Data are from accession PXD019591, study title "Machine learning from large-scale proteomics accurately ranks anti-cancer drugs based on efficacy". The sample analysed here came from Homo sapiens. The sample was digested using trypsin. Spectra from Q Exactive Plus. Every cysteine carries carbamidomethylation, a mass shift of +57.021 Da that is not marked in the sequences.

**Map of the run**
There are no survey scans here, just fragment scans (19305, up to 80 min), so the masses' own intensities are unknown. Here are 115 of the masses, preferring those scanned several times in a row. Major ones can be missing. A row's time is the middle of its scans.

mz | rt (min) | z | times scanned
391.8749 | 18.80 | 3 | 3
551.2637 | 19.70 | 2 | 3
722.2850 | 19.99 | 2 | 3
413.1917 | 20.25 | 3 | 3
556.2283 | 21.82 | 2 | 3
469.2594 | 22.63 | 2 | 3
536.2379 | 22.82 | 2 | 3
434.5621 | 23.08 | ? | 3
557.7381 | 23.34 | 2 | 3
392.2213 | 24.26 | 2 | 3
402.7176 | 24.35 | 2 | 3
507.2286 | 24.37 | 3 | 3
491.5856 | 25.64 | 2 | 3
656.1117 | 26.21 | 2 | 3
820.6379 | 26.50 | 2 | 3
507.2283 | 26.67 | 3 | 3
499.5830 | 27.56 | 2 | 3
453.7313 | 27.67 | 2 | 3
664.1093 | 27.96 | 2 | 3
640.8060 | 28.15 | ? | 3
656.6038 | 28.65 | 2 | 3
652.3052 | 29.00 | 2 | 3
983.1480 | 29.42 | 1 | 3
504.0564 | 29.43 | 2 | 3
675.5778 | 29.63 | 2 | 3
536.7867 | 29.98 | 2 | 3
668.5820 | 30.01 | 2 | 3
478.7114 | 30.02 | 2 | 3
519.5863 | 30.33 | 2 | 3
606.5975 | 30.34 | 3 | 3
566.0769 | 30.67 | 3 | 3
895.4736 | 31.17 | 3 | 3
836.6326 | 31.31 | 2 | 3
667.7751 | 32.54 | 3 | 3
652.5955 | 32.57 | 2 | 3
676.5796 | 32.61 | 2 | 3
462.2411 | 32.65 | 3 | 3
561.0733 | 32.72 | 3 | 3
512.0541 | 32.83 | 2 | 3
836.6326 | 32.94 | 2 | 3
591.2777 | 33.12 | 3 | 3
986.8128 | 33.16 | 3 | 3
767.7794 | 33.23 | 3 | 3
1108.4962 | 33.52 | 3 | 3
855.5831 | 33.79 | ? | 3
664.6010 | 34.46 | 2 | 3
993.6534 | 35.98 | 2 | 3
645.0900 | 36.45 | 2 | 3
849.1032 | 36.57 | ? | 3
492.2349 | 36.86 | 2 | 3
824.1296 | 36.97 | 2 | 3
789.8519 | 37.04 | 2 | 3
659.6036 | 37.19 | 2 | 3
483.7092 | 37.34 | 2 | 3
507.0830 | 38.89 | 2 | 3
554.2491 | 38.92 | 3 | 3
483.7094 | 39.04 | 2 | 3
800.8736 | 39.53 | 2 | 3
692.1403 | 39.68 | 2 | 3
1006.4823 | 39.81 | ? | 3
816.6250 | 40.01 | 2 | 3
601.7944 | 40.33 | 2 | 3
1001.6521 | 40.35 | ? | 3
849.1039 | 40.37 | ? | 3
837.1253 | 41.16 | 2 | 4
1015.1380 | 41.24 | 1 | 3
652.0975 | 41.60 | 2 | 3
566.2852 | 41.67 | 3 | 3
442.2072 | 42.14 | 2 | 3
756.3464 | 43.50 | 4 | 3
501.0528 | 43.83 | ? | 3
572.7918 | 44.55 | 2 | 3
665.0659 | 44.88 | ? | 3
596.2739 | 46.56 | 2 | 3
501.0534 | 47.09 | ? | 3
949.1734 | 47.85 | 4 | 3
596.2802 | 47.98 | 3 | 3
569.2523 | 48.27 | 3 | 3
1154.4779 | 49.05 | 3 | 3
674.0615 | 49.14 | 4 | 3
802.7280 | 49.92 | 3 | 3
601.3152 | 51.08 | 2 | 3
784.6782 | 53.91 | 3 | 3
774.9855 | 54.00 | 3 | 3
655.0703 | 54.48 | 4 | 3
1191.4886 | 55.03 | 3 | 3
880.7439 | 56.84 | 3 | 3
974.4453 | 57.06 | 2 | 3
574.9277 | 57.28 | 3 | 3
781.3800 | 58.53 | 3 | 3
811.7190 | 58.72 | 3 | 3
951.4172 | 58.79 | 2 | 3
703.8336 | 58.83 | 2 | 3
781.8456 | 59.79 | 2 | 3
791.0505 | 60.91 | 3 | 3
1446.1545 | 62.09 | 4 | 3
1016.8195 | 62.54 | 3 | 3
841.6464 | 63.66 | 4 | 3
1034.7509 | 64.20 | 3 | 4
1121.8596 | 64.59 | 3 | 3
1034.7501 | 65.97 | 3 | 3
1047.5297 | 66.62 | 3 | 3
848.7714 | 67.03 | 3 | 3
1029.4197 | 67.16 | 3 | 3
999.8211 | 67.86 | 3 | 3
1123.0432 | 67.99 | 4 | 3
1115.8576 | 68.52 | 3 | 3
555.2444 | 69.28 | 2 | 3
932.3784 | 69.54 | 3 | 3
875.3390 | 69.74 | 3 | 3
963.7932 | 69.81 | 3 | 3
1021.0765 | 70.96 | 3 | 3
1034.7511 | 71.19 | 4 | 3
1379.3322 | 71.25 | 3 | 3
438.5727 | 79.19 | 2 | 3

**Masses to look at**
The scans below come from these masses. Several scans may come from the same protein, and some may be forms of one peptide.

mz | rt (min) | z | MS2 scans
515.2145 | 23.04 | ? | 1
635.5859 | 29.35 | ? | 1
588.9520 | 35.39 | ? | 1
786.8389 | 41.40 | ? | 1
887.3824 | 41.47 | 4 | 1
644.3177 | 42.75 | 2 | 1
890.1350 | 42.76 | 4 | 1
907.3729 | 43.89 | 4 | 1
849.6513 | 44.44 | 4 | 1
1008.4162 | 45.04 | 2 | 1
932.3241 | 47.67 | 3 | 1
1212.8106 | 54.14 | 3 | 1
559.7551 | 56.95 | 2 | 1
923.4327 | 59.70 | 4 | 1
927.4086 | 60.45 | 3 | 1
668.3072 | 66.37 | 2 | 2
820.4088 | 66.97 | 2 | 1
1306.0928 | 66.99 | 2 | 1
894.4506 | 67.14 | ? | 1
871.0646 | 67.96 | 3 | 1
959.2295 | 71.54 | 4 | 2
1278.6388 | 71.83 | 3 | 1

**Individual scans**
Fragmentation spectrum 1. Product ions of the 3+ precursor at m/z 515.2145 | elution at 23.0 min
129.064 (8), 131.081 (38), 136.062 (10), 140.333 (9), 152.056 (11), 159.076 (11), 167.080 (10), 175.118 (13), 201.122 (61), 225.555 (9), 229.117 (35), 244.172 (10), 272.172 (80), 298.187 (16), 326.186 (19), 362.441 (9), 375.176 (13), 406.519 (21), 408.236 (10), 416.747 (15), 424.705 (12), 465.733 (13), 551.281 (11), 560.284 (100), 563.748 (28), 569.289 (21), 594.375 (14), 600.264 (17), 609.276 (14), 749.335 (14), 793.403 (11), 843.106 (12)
Interpretation: VEPSSQS(+79.97)PGRS(+79.97)PR
ID confidence: toss-up
Runners-up: VEPS(+79.97)SQSPGRS(+79.97)PR (long shot); VEPSS(+79.97)QSPGRS(+79.97)PR (long shot)
These differ only in where the modification sits.
From: ELKS/Rab6-interacting/CAST family member 1 (ERC1, Q8IUD2)
Ion assignments, taking the likeliest candidate:
m/z 175.118: y1
m/z 201.122: a2
m/z 229.117: b2
m/z 272.172: y2
m/z 326.186: y6-H3PO4²⁺
m/z 375.176: y6²⁺
m/z 609.276: y11-H3PO4²⁺
m/z 749.335: y6

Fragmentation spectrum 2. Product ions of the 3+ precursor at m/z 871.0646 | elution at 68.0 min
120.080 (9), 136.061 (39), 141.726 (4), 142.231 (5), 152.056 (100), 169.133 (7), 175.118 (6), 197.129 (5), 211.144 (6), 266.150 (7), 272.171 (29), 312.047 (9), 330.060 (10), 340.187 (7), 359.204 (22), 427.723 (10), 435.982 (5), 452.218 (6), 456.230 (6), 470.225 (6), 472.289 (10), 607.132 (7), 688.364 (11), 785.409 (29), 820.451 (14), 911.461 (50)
Interpretation: EGDPVSLSTPLETEFGS(+79.97)PSELSPR
ID confidence: very likely
From: Telomerase Cajal body protein 1 (WRAP53, Q9BUR4)
Ion assignments:
m/z 120.080: immonium F
m/z 169.133: internal PV-CO
m/z 175.118: y1
m/z 197.129: internal PV
m/z 211.144: internal PL
m/z 272.171: y2
m/z 340.187: internal PLE
m/z 359.204: y3
m/z 427.723: y8-H3PO4²⁺
m/z 456.230: y9-H3PO4²⁺
m/z 472.289: y4
m/z 688.364: y6
m/z 785.409: y7
m/z 911.461: y9-H3PO4

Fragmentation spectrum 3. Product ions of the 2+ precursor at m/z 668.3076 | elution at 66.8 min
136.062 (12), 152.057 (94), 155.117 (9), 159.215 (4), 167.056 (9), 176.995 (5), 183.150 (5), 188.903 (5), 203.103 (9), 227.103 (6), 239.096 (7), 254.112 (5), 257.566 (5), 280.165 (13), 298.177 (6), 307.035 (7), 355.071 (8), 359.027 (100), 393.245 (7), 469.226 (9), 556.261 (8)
Interpretation: SLPLS(+79.97)PELESSP
ID confidence: long shot
Runners-up: SLPLSPELES(+79.97)SP (long shot); SLPLSPELESS(+79.97)P (long shot); S(+79.97)LPLSPELESSP (long shot)
These differ only in where the modification sits.
From: Serine/threonine-protein kinase MRCK gamma (CDC42BPG, Q6DT37), if the peptide is right
Ion assignments, taking the likeliest candidate:
m/z 203.103: y2
m/z 280.165: b3-H2O
m/z 298.177: b3
m/z 393.245: b4-H2O

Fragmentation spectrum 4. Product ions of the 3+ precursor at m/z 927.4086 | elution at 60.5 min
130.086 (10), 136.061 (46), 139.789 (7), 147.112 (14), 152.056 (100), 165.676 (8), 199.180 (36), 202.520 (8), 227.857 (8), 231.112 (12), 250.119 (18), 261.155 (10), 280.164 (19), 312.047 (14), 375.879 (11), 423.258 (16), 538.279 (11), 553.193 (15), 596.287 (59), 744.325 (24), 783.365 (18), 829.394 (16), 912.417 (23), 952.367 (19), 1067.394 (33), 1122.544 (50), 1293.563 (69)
Interpretation: LLNGNHEN(+0.98)GDLDPT(+79.97)SPLENMDYIK
ID confidence: toss-up
Runners-up: LLN(+0.98)GNHENGDLDPT(+79.97)SPLENMDYIK (long shot); LLNGN(+0.98)HENGDLDPT(+79.97)SPLENMDYIK (long shot)
From: Activating transcription factor 7-interacting protein 1 (ATF7IP, Q6VMQ6)
Ion assignments, taking the likeliest candidate:
m/z 130.086: y1-NH3
m/z 147.112: y1
m/z 199.180: a2
m/z 423.258: y3
m/z 538.279: y4
m/z 596.287: y10-H2O²⁺
m/z 744.325: y12²⁺
m/z 783.365: y6
m/z 912.417: y7
m/z 1122.544: y9
m/z 1293.563: b12

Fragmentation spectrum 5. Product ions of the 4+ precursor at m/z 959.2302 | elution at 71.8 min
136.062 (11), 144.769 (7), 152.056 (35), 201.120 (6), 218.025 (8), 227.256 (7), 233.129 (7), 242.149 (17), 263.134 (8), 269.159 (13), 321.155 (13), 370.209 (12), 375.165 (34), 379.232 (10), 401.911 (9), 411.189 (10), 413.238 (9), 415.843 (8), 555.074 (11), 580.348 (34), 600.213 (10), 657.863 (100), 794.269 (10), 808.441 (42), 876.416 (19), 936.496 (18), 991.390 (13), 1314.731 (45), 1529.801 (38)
Interpretation: LQGELLPTYTHYLPPGS(+79.97)PTPYNPPLAGAPMPLTHL
ID confidence: long shot
Runners-up: LQGELLPTYTHYLPPGSPT(+79.97)PYNPPLAGAPMPLTHL (long shot)
These differ only in where the modification sits.
From: Transcription factor SOX-15 (SOX15, O60248), if the peptide is right
Ion assignments, taking the likeliest candidate:
m/z 242.149: b2
m/z 269.159: y2
m/z 370.209: y3
m/z 375.165: internal PYN
m/z 379.232: internal PPLA
m/z 411.189: b4-NH3
m/z 413.238: internal GELL
m/z 580.348: y5
m/z 657.863: y13²⁺
m/z 808.441: y7
m/z 936.496: y9
m/z 1314.731: y13
m/z 1529.801: b13

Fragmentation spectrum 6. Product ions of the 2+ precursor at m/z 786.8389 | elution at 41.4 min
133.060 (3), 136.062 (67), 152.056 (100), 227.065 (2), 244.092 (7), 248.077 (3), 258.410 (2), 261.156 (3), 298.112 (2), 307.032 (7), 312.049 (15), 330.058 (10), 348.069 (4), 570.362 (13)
Interpretation: DQTAS(+79.97)APAT(+79.97)PLVNK
ID confidence: long shot
Runners-up: DQT(+79.97)ASAPAT(+79.97)PLVNK (long shot); DQT(+79.97)AS(+79.97)APATPLVNK (long shot)
These differ only in where the modification sits.
From: Cordon-bleu protein-like 1 (COBLL1, Q53SF7), if the peptide is right
Ion assignments, taking the likeliest candidate:
m/z 227.065: b2-NH3
m/z 244.092: b2
m/z 261.156: y2
m/z 570.362: y5

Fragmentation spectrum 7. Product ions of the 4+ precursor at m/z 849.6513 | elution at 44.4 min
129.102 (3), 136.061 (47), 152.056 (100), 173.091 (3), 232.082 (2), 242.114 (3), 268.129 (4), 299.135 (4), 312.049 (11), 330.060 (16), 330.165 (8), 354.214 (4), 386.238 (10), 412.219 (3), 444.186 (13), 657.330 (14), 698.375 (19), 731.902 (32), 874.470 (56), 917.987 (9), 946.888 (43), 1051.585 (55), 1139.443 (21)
Interpretation: ATS(+79.97)PLCTSTASMVSSSPSTPSNIPQKPSQPAAK
ID confidence: toss-up
Runners-up: ATSPLCTS(+79.97)TASMVSSSPSTPSNIPQKPSQPAAK (long shot); ATSPLCTSTAS(+79.97)MVSSSPSTPSNIPQKPSQPAAK (long shot); ATSPLCTSTASMVS(+79.97)SSPSTPSNIPQKPSQPAAK (long shot)
These differ only in where the modification sits.
From: CAP-Gly domain-containing linker protein 1 (CLIP1, P30622), if the peptide is right
Ion assignments, taking the likeliest candidate:
m/z 129.102: y1-H2O
m/z 173.091: b2
m/z 242.114: b3-H3PO4
m/z 299.135: internal PSN
m/z 354.214: internal PQK
m/z 386.238: y4
m/z 412.219: internal PSNI
m/z 698.375: y7
m/z 731.902: y14²⁺
m/z 874.470: y17²⁺
m/z 917.987: y18²⁺
m/z 1051.585: y10
m/z 1139.443: b11-H2O

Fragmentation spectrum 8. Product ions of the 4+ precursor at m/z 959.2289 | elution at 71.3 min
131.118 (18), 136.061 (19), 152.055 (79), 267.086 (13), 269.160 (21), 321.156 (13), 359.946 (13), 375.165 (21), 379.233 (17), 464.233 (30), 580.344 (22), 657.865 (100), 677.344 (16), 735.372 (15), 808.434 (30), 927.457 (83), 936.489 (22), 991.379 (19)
Interpretation: LQGELLPTYTHYLPPGS(+79.97)PTPYNPPLAGAPMPLTHL
ID confidence: long shot
Runners-up: LQGELLPTYTHYLPPGSPT(+79.97)PYNPPLAGAPMPLTHL (long shot); LQGELLPTYTHY(+79.97)LPPGSPTPYNPPLAGAPMPLTHL (long shot); LQGELLPTY(+79.97)THYLPPGSPTPYNPPLAGAPMPLTHL (long shot)
These differ only in where the modification sits.
From: Transcription factor SOX-15 (SOX15, O60248), if the peptide is right
Ion assignments, taking the likeliest candidate:
m/z 269.160: y2
m/z 375.165: internal PYN
m/z 379.233: internal PPLA
m/z 580.344: y5
m/z 657.865: y13²⁺
m/z 677.344: internal PMPLTH
m/z 808.434: y7
m/z 936.489: y9

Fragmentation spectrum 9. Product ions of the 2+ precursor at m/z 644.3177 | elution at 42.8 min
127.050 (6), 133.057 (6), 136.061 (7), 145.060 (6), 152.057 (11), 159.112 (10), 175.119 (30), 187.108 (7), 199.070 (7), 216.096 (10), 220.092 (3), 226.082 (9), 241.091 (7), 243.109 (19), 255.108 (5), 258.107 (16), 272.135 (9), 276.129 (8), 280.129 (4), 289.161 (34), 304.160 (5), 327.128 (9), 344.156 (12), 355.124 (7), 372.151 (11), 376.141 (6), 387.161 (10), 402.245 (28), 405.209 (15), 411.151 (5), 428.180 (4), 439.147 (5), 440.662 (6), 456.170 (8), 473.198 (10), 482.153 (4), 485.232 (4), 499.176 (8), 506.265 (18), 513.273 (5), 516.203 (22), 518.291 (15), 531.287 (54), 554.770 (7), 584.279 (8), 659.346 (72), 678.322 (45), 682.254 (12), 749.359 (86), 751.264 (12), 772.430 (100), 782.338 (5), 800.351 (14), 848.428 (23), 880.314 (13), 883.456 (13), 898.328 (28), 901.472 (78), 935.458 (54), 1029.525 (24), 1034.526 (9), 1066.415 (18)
Interpretation: EQEEADIAARR
ID confidence: very likely
From: Sorbin and SH3 domain-containing protein 1 (SORBS1, Q9BX66)
Ion assignments:
m/z 175.119: y1
m/z 258.107: b2
m/z 499.176: b4-NH3
m/z 516.203: b4
m/z 772.430: y7
m/z 883.456: y8-H2O
m/z 901.472: y8

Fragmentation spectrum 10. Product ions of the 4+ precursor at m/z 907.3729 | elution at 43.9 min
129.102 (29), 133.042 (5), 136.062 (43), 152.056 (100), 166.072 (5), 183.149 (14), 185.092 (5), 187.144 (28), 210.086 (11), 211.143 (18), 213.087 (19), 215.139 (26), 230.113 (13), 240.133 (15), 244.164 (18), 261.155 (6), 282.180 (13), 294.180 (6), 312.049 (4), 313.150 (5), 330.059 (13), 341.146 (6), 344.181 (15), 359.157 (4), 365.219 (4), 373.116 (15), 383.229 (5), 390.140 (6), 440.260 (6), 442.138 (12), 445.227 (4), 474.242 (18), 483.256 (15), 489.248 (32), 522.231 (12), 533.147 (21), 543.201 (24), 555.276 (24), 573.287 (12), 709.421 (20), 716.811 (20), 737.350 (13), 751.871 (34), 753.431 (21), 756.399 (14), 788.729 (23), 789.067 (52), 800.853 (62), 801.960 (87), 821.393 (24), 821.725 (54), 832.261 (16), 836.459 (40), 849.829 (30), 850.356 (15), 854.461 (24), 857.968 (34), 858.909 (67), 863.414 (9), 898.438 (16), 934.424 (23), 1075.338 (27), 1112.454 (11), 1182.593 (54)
Interpretation: TLETQPLAPDCCPSDQDPAPAHPS(+79.97)PHAS(+79.97)PMNK
ID confidence: very likely
From: Telomerase Cajal body protein 1 (WRAP53, Q9BUR4)
Ion assignments:
m/z 129.102: y1-H2O
m/z 133.042: immonium C(cam)
m/z 187.144: a2
m/z 215.139: b2
m/z 240.133: internal APA
m/z 261.155: y2
m/z 282.180: internal PLA
m/z 341.146: internal QDP
m/z 344.181: b3
m/z 359.157: internal ETQ
m/z 373.116: internal PDC
m/z 445.227: b4
m/z 474.242: internal PAPAH
m/z 489.248: y4
m/z 533.147: internal PDCC
m/z 543.201: internal PSDQD
m/z 555.276: b5-H2O
m/z 573.287: b5
m/z 716.811: y13-H3PO4²⁺
m/z 800.853: y15-H3PO4²⁺
m/z 854.461: b8
m/z 863.414: y8-H3PO4

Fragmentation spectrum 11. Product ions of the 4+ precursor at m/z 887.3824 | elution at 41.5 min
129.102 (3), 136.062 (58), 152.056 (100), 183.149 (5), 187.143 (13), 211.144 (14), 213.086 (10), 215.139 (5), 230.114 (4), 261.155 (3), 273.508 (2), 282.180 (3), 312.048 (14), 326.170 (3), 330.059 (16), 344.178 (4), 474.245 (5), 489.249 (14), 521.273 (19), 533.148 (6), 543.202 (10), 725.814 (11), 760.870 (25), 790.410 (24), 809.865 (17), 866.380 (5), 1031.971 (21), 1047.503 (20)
Interpretation: TLETQPLAPDCCPSDQDPAPAHPSPHAS(+79.97)PMNK
ID confidence: toss-up
Runners-up: TLETQPLAPDCCPSDQDPAPAHPS(+79.97)PHASPMNK (toss-up)
These differ only in where the modification sits.
From: Telomerase Cajal body protein 1 (WRAP53, Q9BUR4)
Ion assignments, taking the likeliest candidate:
m/z 129.102: y1-H2O
m/z 187.143: a2
m/z 215.139: b2
m/z 261.155: y2
m/z 282.180: internal PLA
m/z 326.170: b3-H2O
m/z 344.178: b3
m/z 474.245: internal PAPAH
m/z 489.249: y4
m/z 533.148: internal PDCC
m/z 543.202: internal PSDQD
m/z 725.814: y13²⁺
m/z 760.870: y15-H3PO4²⁺
m/z 809.865: y15²⁺
m/z 1031.971: y20-H3PO4²⁺
m/z 1047.503: y10-H3PO4

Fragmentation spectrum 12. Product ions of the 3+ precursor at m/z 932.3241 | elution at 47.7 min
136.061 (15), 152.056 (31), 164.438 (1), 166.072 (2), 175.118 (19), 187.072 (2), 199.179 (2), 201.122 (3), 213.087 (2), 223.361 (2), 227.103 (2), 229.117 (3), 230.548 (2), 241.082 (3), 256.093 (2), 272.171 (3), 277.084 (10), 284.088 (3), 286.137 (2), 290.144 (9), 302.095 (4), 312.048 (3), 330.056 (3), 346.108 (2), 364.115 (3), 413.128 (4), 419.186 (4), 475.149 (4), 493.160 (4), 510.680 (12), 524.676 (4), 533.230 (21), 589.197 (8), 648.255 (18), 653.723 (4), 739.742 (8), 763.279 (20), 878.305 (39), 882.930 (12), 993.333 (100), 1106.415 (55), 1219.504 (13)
Interpretation: M(+15.99)ESEGGADDS(+79.97)AEEGDLLDDDDNEDR
ID confidence: near certain
From: Heterogeneous nuclear ribonucleoproteins C1/C2 (HNRNPC, P07910)
Ion assignments:
m/z 175.118: y1
m/z 187.072: internal EG
m/z 201.122: internal DL-CO
m/z 213.087: b2-CH4SO
m/z 229.117: internal DL
m/z 277.084: b2
m/z 286.137: internal GDL
m/z 290.144: y2
m/z 302.095: internal ADD
m/z 346.108: b3-H2O
m/z 364.115: b3
m/z 419.186: y3
m/z 475.149: b4-H2O
m/z 493.160: b4
m/z 533.230: y4
m/z 589.197: b6-H2O
m/z 648.255: y5
m/z 763.279: y6
m/z 878.305: y7
m/z 993.333: y8
m/z 1106.415: y9
m/z 1219.504: y10

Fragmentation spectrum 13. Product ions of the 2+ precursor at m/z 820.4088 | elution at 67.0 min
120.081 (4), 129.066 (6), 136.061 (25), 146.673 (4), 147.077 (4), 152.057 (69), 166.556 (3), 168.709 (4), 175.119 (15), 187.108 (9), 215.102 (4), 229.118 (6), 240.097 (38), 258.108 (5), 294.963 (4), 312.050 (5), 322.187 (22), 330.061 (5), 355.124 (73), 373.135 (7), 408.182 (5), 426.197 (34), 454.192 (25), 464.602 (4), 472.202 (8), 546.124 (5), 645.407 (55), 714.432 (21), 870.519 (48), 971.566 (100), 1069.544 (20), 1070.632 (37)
Interpretation: EQDVVTGVS(+79.97)PLLFR
ID confidence: near certain
From: Microtubule-associated serine/threonine-protein kinase 2 (MAST2, Q6P0Q8)
Ion assignments:
m/z 120.081: immonium F
m/z 175.119: y1
m/z 187.108: internal DV-CO
m/z 215.102: internal DV
m/z 240.097: b2-H2O
m/z 258.108: b2
m/z 322.187: y2
m/z 355.124: b3-H2O
m/z 373.135: b3
m/z 454.192: b4-H2O
m/z 472.202: b4
m/z 645.407: y5
m/z 714.432: y6-H3PO4
m/z 870.519: y8-H3PO4
m/z 971.566: y9-H3PO4
m/z 1069.544: y9
m/z 1070.632: y10-H3PO4

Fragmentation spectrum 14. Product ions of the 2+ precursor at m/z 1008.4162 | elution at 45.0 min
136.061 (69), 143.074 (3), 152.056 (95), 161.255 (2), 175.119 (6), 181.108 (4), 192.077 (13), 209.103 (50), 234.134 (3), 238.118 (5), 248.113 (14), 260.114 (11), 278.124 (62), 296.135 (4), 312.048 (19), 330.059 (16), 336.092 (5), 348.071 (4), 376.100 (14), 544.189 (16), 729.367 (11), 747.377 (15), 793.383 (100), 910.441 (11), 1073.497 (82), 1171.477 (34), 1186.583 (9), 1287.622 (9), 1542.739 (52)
Interpretation: AHS(+79.97)PASTLPNS(+79.97)PGSTFER
ID confidence: very likely
From: Collagen alpha-1(XVII) chain (COL17A1, Q9UMD9)
Ion assignments:
m/z 175.119: y1
m/z 181.108: a2
m/z 209.103: b2
m/z 278.124: b3-H3PO4
m/z 336.092: internal S(+79.97)PA
m/z 376.100: b3
m/z 544.189: b5
m/z 747.377: b8-H3PO4
m/z 793.383: y7
m/z 1073.497: y10-H3PO4
m/z 1171.477: y10
m/z 1186.583: y11-H3PO4
m/z 1287.622: y12-H3PO4
m/z 1542.739: y15-H3PO4

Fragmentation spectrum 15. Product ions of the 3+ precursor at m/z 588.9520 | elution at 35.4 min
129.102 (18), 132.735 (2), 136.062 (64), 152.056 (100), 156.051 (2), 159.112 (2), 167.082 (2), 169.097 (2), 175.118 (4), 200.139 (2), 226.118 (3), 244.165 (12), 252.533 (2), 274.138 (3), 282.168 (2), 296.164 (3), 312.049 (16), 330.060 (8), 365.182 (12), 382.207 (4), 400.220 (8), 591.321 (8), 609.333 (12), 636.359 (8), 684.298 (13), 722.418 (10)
Interpretation: KAPAGPSLEETSVSS(+79.97)PK
ID confidence: likely
Runners-up: KAPAGPSLEETSVS(+79.97)SPK (long shot)
These differ only in where the modification sits.
From: HEAT repeat-containing protein 6 (HEATR6, Q6AI08)
Ion assignments, taking the likeliest candidate:
m/z 129.102: y1-H2O
m/z 200.139: b2
m/z 226.118: internal PAG
m/z 244.165: y2
m/z 274.138: internal SVS
m/z 296.164: b7-H2O²⁺
m/z 400.220: y4-H3PO4
m/z 591.321: b7-H2O
m/z 609.333: b7
m/z 684.298: y6
m/z 722.418: b8

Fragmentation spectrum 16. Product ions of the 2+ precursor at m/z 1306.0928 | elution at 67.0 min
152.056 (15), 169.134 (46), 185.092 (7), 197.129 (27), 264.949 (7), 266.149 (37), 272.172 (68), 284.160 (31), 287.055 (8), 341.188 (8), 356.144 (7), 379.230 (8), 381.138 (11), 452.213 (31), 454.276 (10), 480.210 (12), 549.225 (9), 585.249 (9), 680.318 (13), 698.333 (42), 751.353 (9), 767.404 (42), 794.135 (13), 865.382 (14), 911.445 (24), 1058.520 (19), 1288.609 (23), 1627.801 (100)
Interpretation: EGDPVSLSTPLETEFGSPSELS(+79.97)PR
ID confidence: very likely
From: Telomerase Cajal body protein 1 (WRAP53, Q9BUR4)
Ion assignments:
m/z 169.134: internal PV-CO
m/z 185.092: internal SP
m/z 197.129: internal PV
m/z 266.149: internal PVS-H2O
m/z 272.172: y2
m/z 284.160: internal PVS
m/z 341.188: y3-H3PO4
m/z 381.138: b4-H2O
m/z 454.276: y4-H3PO4
m/z 480.210: b5-H2O
m/z 585.249: b6
m/z 680.318: b7-H2O
m/z 698.333: b7
m/z 767.404: y7-H3PO4
m/z 865.382: y7
m/z 911.445: y9-H3PO4
m/z 1058.520: y10-H3PO4
m/z 1288.609: y12-H3PO4
m/z 1627.801: y15-H3PO4

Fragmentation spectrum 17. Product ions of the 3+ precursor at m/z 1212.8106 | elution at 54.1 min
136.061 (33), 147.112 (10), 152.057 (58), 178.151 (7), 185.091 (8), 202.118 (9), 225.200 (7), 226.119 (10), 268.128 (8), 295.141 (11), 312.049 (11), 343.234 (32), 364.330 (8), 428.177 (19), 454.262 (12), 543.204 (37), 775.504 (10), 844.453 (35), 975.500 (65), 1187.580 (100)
Interpretation: GAPSQDDESGGIEDS(+79.97)PDRGACST(+79.97)PDMPQFEPVK
ID confidence: long shot
Runners-up: GAPSQDDESGGIEDS(+79.97)PDRGACS(+79.97)TPDMPQFEPVK (long shot); GAPS(+79.97)QDDESGGIEDS(+79.97)PDRGACSTPDMPQFEPVK (long shot); GAPSQDDES(+79.97)GGIEDS(+79.97)PDRGACSTPDMPQFEPVK (long shot)
These differ only in where the modification sits.
From: Band 4.1-like protein 1 (EPB41L1, Q9H4G0), if the peptide is right
Ion assignments, taking the likeliest candidate:
m/z 147.112: y1
m/z 185.091: internal PS
m/z 226.119: b3
m/z 295.141: b4-H2O
m/z 343.234: y3
m/z 428.177: internal PSQD
m/z 454.262: y4-H2O
m/z 543.204: internal PSQDD
m/z 844.453: y7
m/z 975.500: y8
m/z 1187.580: y10

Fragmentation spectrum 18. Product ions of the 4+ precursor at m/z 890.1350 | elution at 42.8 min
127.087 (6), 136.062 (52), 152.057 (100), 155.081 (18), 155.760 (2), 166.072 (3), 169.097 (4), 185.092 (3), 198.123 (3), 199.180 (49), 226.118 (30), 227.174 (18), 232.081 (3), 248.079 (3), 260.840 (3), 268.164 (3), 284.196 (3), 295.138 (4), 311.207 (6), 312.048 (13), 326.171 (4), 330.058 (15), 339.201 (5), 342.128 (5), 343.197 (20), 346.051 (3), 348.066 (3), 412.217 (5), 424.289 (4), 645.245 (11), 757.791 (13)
Interpretation: LLGPAPEDDGGHNDHSQPQASQDQDSHTLS(+79.97)PQV
ID confidence: long shot
Runners-up: LLGPAPEDDGGHNDHSQPQASQDQDS(+79.97)HTLSPQV (long shot); LLGPAPEDDGGHNDHS(+79.97)QPQASQDQDSHTLSPQV (long shot); LLGPAPEDDGGHNDHSQPQAS(+79.97)QDQDSHTLSPQV (long shot)
These differ only in where the modification sits.
From: Zinc finger protein 592 (ZNF592, Q92610), if the peptide is right
Ion assignments, taking the likeliest candidate:
m/z 199.180: a2
m/z 226.118: internal GPA
m/z 227.174: b2
m/z 268.164: internal LGP
m/z 284.196: b3
m/z 326.171: y3-NH3
m/z 339.201: internal LGPA
m/z 342.128: internal PED
m/z 343.197: y3
m/z 412.217: y4-H3PO4
m/z 645.245: y11-NH3²⁺

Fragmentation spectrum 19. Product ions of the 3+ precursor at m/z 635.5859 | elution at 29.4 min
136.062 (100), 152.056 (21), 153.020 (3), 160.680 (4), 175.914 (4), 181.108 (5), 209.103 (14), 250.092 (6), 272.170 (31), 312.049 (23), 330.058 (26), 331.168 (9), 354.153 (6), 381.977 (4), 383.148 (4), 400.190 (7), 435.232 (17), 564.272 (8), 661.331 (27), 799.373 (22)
Interpretation: HAYEGSSSGNSS(+79.97)PEYPR
ID confidence: toss-up
Runners-up: HAYEGSSSGNS(+79.97)SPEYPR (long shot); HAYEGSS(+79.97)SGNSSPEYPR (long shot); HAYEGS(+79.97)SSGNSSPEYPR (long shot)
These differ only in where the modification sits.
From: Collagen alpha-1(XVII) chain (COL17A1, Q9UMD9), if the peptide is right
Ion assignments, taking the likeliest candidate:
m/z 181.108: a2
m/z 209.103: b2
m/z 272.170: y2
m/z 331.168: y5²⁺
m/z 354.153: b3-H2O
m/z 435.232: y3
m/z 564.272: y4
m/z 661.331: y5

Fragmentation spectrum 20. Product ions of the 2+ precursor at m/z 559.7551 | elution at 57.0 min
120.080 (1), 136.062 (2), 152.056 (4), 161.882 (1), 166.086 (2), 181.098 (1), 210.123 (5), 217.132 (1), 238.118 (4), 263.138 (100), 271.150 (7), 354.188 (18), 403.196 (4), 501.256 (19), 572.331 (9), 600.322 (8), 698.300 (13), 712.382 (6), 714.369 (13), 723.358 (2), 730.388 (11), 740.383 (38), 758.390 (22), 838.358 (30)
Interpretation: none found

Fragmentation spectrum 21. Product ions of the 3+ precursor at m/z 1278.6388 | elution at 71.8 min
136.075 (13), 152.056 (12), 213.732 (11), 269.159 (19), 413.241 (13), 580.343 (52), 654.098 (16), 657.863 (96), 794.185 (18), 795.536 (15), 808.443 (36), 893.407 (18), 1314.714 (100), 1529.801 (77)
Interpretation: LQGELLPTYTHYLPPGS(+79.97)PTPYNPPLAGAPMPLTHL
ID confidence: long shot
Runners-up: LQGELLPTYTHYLPPGSPT(+79.97)PYNPPLAGAPMPLTHL (long shot)
These differ only in where the modification sits.
From: Transcription factor SOX-15 (SOX15, O60248), if the peptide is right
Ion assignments, taking the likeliest candidate:
m/z 136.075: immonium Y
m/z 269.159: y2
m/z 413.241: internal GELL
m/z 580.343: y5
m/z 657.863: y13²⁺
m/z 808.443: y7
m/z 1314.714: y13
m/z 1529.801: b13

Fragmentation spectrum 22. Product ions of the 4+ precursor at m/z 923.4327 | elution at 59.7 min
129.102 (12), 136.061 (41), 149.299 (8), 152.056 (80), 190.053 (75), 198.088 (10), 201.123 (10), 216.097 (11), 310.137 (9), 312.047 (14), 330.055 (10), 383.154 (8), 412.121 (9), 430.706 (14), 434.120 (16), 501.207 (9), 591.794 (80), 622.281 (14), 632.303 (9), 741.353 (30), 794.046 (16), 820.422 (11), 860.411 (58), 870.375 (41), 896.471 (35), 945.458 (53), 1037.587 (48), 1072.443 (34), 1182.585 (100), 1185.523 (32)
Interpretation: HNLFEDNMALPSES(+79.97)VSSLTDLKPPTGSNQASPAR
ID confidence: long shot
Runners-up: HNLFEDNMALPS(+79.97)ESVSSLTDLKPPTGSNQASPAR (long shot); HNLFEDNMALPSESVS(+79.97)SLTDLKPPTGSNQASPAR (long shot); HNLFEDNMALPSESVSS(+79.97)LTDLKPPTGSNQASPAR (long shot)
These differ only in where the modification sits.
From: Protein Niban 1 (NIBAN1, Q9BZQ8), if the peptide is right
Ion assignments, taking the likeliest candidate:
m/z 501.207: b8²⁺
m/z 591.794: y12²⁺
m/z 820.422: y16²⁺
m/z 870.375: b7
m/z 1072.443: b9
m/z 1182.585: y12
m/z 1185.523: b10

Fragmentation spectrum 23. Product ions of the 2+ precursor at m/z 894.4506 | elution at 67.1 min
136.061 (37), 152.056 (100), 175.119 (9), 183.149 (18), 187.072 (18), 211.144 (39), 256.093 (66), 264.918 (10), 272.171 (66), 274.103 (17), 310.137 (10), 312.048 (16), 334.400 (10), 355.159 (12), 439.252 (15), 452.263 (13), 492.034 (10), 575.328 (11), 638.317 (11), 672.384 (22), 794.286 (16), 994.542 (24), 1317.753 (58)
Interpretation: DASVPLIDVTNLPT(+79.97)PR
ID confidence: very likely
From: Exocyst complex component 4 (EXOC4, Q96A65)
Ion assignments:
m/z 175.119: y1
m/z 183.149: internal PL-CO
m/z 187.072: b2
m/z 211.144: internal PL
m/z 256.093: b3-H2O
m/z 272.171: y2
m/z 274.103: b3
m/z 355.159: b4-H2O
m/z 439.252: internal PLID
m/z 452.263: y4-H3PO4
m/z 994.542: y9-H3PO4
m/z 1317.753: y12-H3PO4

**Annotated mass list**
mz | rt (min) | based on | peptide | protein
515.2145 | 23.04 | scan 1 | VEPSSQS(+79.97)PGRS(+79.97)PR (site uncertain) | ERC1
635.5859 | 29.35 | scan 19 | HAYEGSSSGNSS(+79.97)PEYPR (only a guess) | COL17A1, if the peptide is right
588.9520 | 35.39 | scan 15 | KAPAGPSLEETSVSS(+79.97)PK (site uncertain) | HEATR6
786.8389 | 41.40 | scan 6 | DQTAS(+79.97)APAT(+79.97)PLVNK (only a guess) | COBLL1, if the peptide is right
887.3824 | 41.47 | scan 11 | TLETQPLAPDCCPSDQDPAPAHPSPHAS(+79.97)PMNK (site uncertain) | WRAP53
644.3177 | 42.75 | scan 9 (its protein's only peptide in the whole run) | EQEEADIAARR | SORBS1 (rests on one peptide)
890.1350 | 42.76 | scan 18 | LLGPAPEDDGGHNDHSQPQASQDQDSHTLS(+79.97)PQV (only a guess) | ZNF592, if the peptide is right
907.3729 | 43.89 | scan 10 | TLETQPLAPDCCPSDQDPAPAHPS(+79.97)PHAS(+79.97)PMNK | WRAP53
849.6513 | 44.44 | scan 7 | ATS(+79.97)PLCTSTASMVSSSPSTPSNIPQKPSQPAAK (uncertain) | CLIP1, if the peptide is right
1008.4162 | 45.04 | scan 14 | AHS(+79.97)PASTLPNS(+79.97)PGSTFER | COL17A1
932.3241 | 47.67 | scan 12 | M(+15.99)ESEGGADDS(+79.97)AEEGDLLDDDDNEDR | HNRNPC
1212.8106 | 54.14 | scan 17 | GAPSQDDESGGIEDS(+79.97)PDRGACST(+79.97)PDMPQFEPVK (only a guess) | EPB41L1, if the peptide is right
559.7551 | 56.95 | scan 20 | unknown | -
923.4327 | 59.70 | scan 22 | HNLFEDNMALPSES(+79.97)VSSLTDLKPPTGSNQASPAR (only a guess) | NIBAN1, if the peptide is right
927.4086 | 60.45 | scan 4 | LLNGNHEN(+0.98)GDLDPT(+79.97)SPLENMDYIK (uncertain) | ATF7IP
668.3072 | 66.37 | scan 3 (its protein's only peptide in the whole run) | SLPLS(+79.97)PELESSP (only a guess) | CDC42BPG, if the peptide is right (rests on one peptide)
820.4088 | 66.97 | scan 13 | EQDVVTGVS(+79.97)PLLFR | MAST2
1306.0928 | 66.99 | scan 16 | EGDPVSLSTPLETEFGSPSELS(+79.97)PR | WRAP53
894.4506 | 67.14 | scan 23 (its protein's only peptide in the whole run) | DASVPLIDVTNLPT(+79.97)PR | EXOC4 (rests on one peptide)
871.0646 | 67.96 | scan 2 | EGDPVSLSTPLETEFGS(+79.97)PSELSPR | WRAP53
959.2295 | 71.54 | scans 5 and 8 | LQGELLPTYTHYLPPGS(+79.97)PTPYNPPLAGAPMPLTHL (only a guess) | SOX15, if the peptide is right
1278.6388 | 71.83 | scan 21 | LQGELLPTYTHYLPPGS(+79.97)PTPYNPPLAGAPMPLTHL (only a guess) | SOX15, if the peptide is right

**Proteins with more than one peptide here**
- Scans 2, 10, 11 and 16: 2 peptides of Telomerase Cajal body protein 1 (WRAP53, Q9BUR4). These scans cover residues 3-34 and 69-92 of its 548 residues.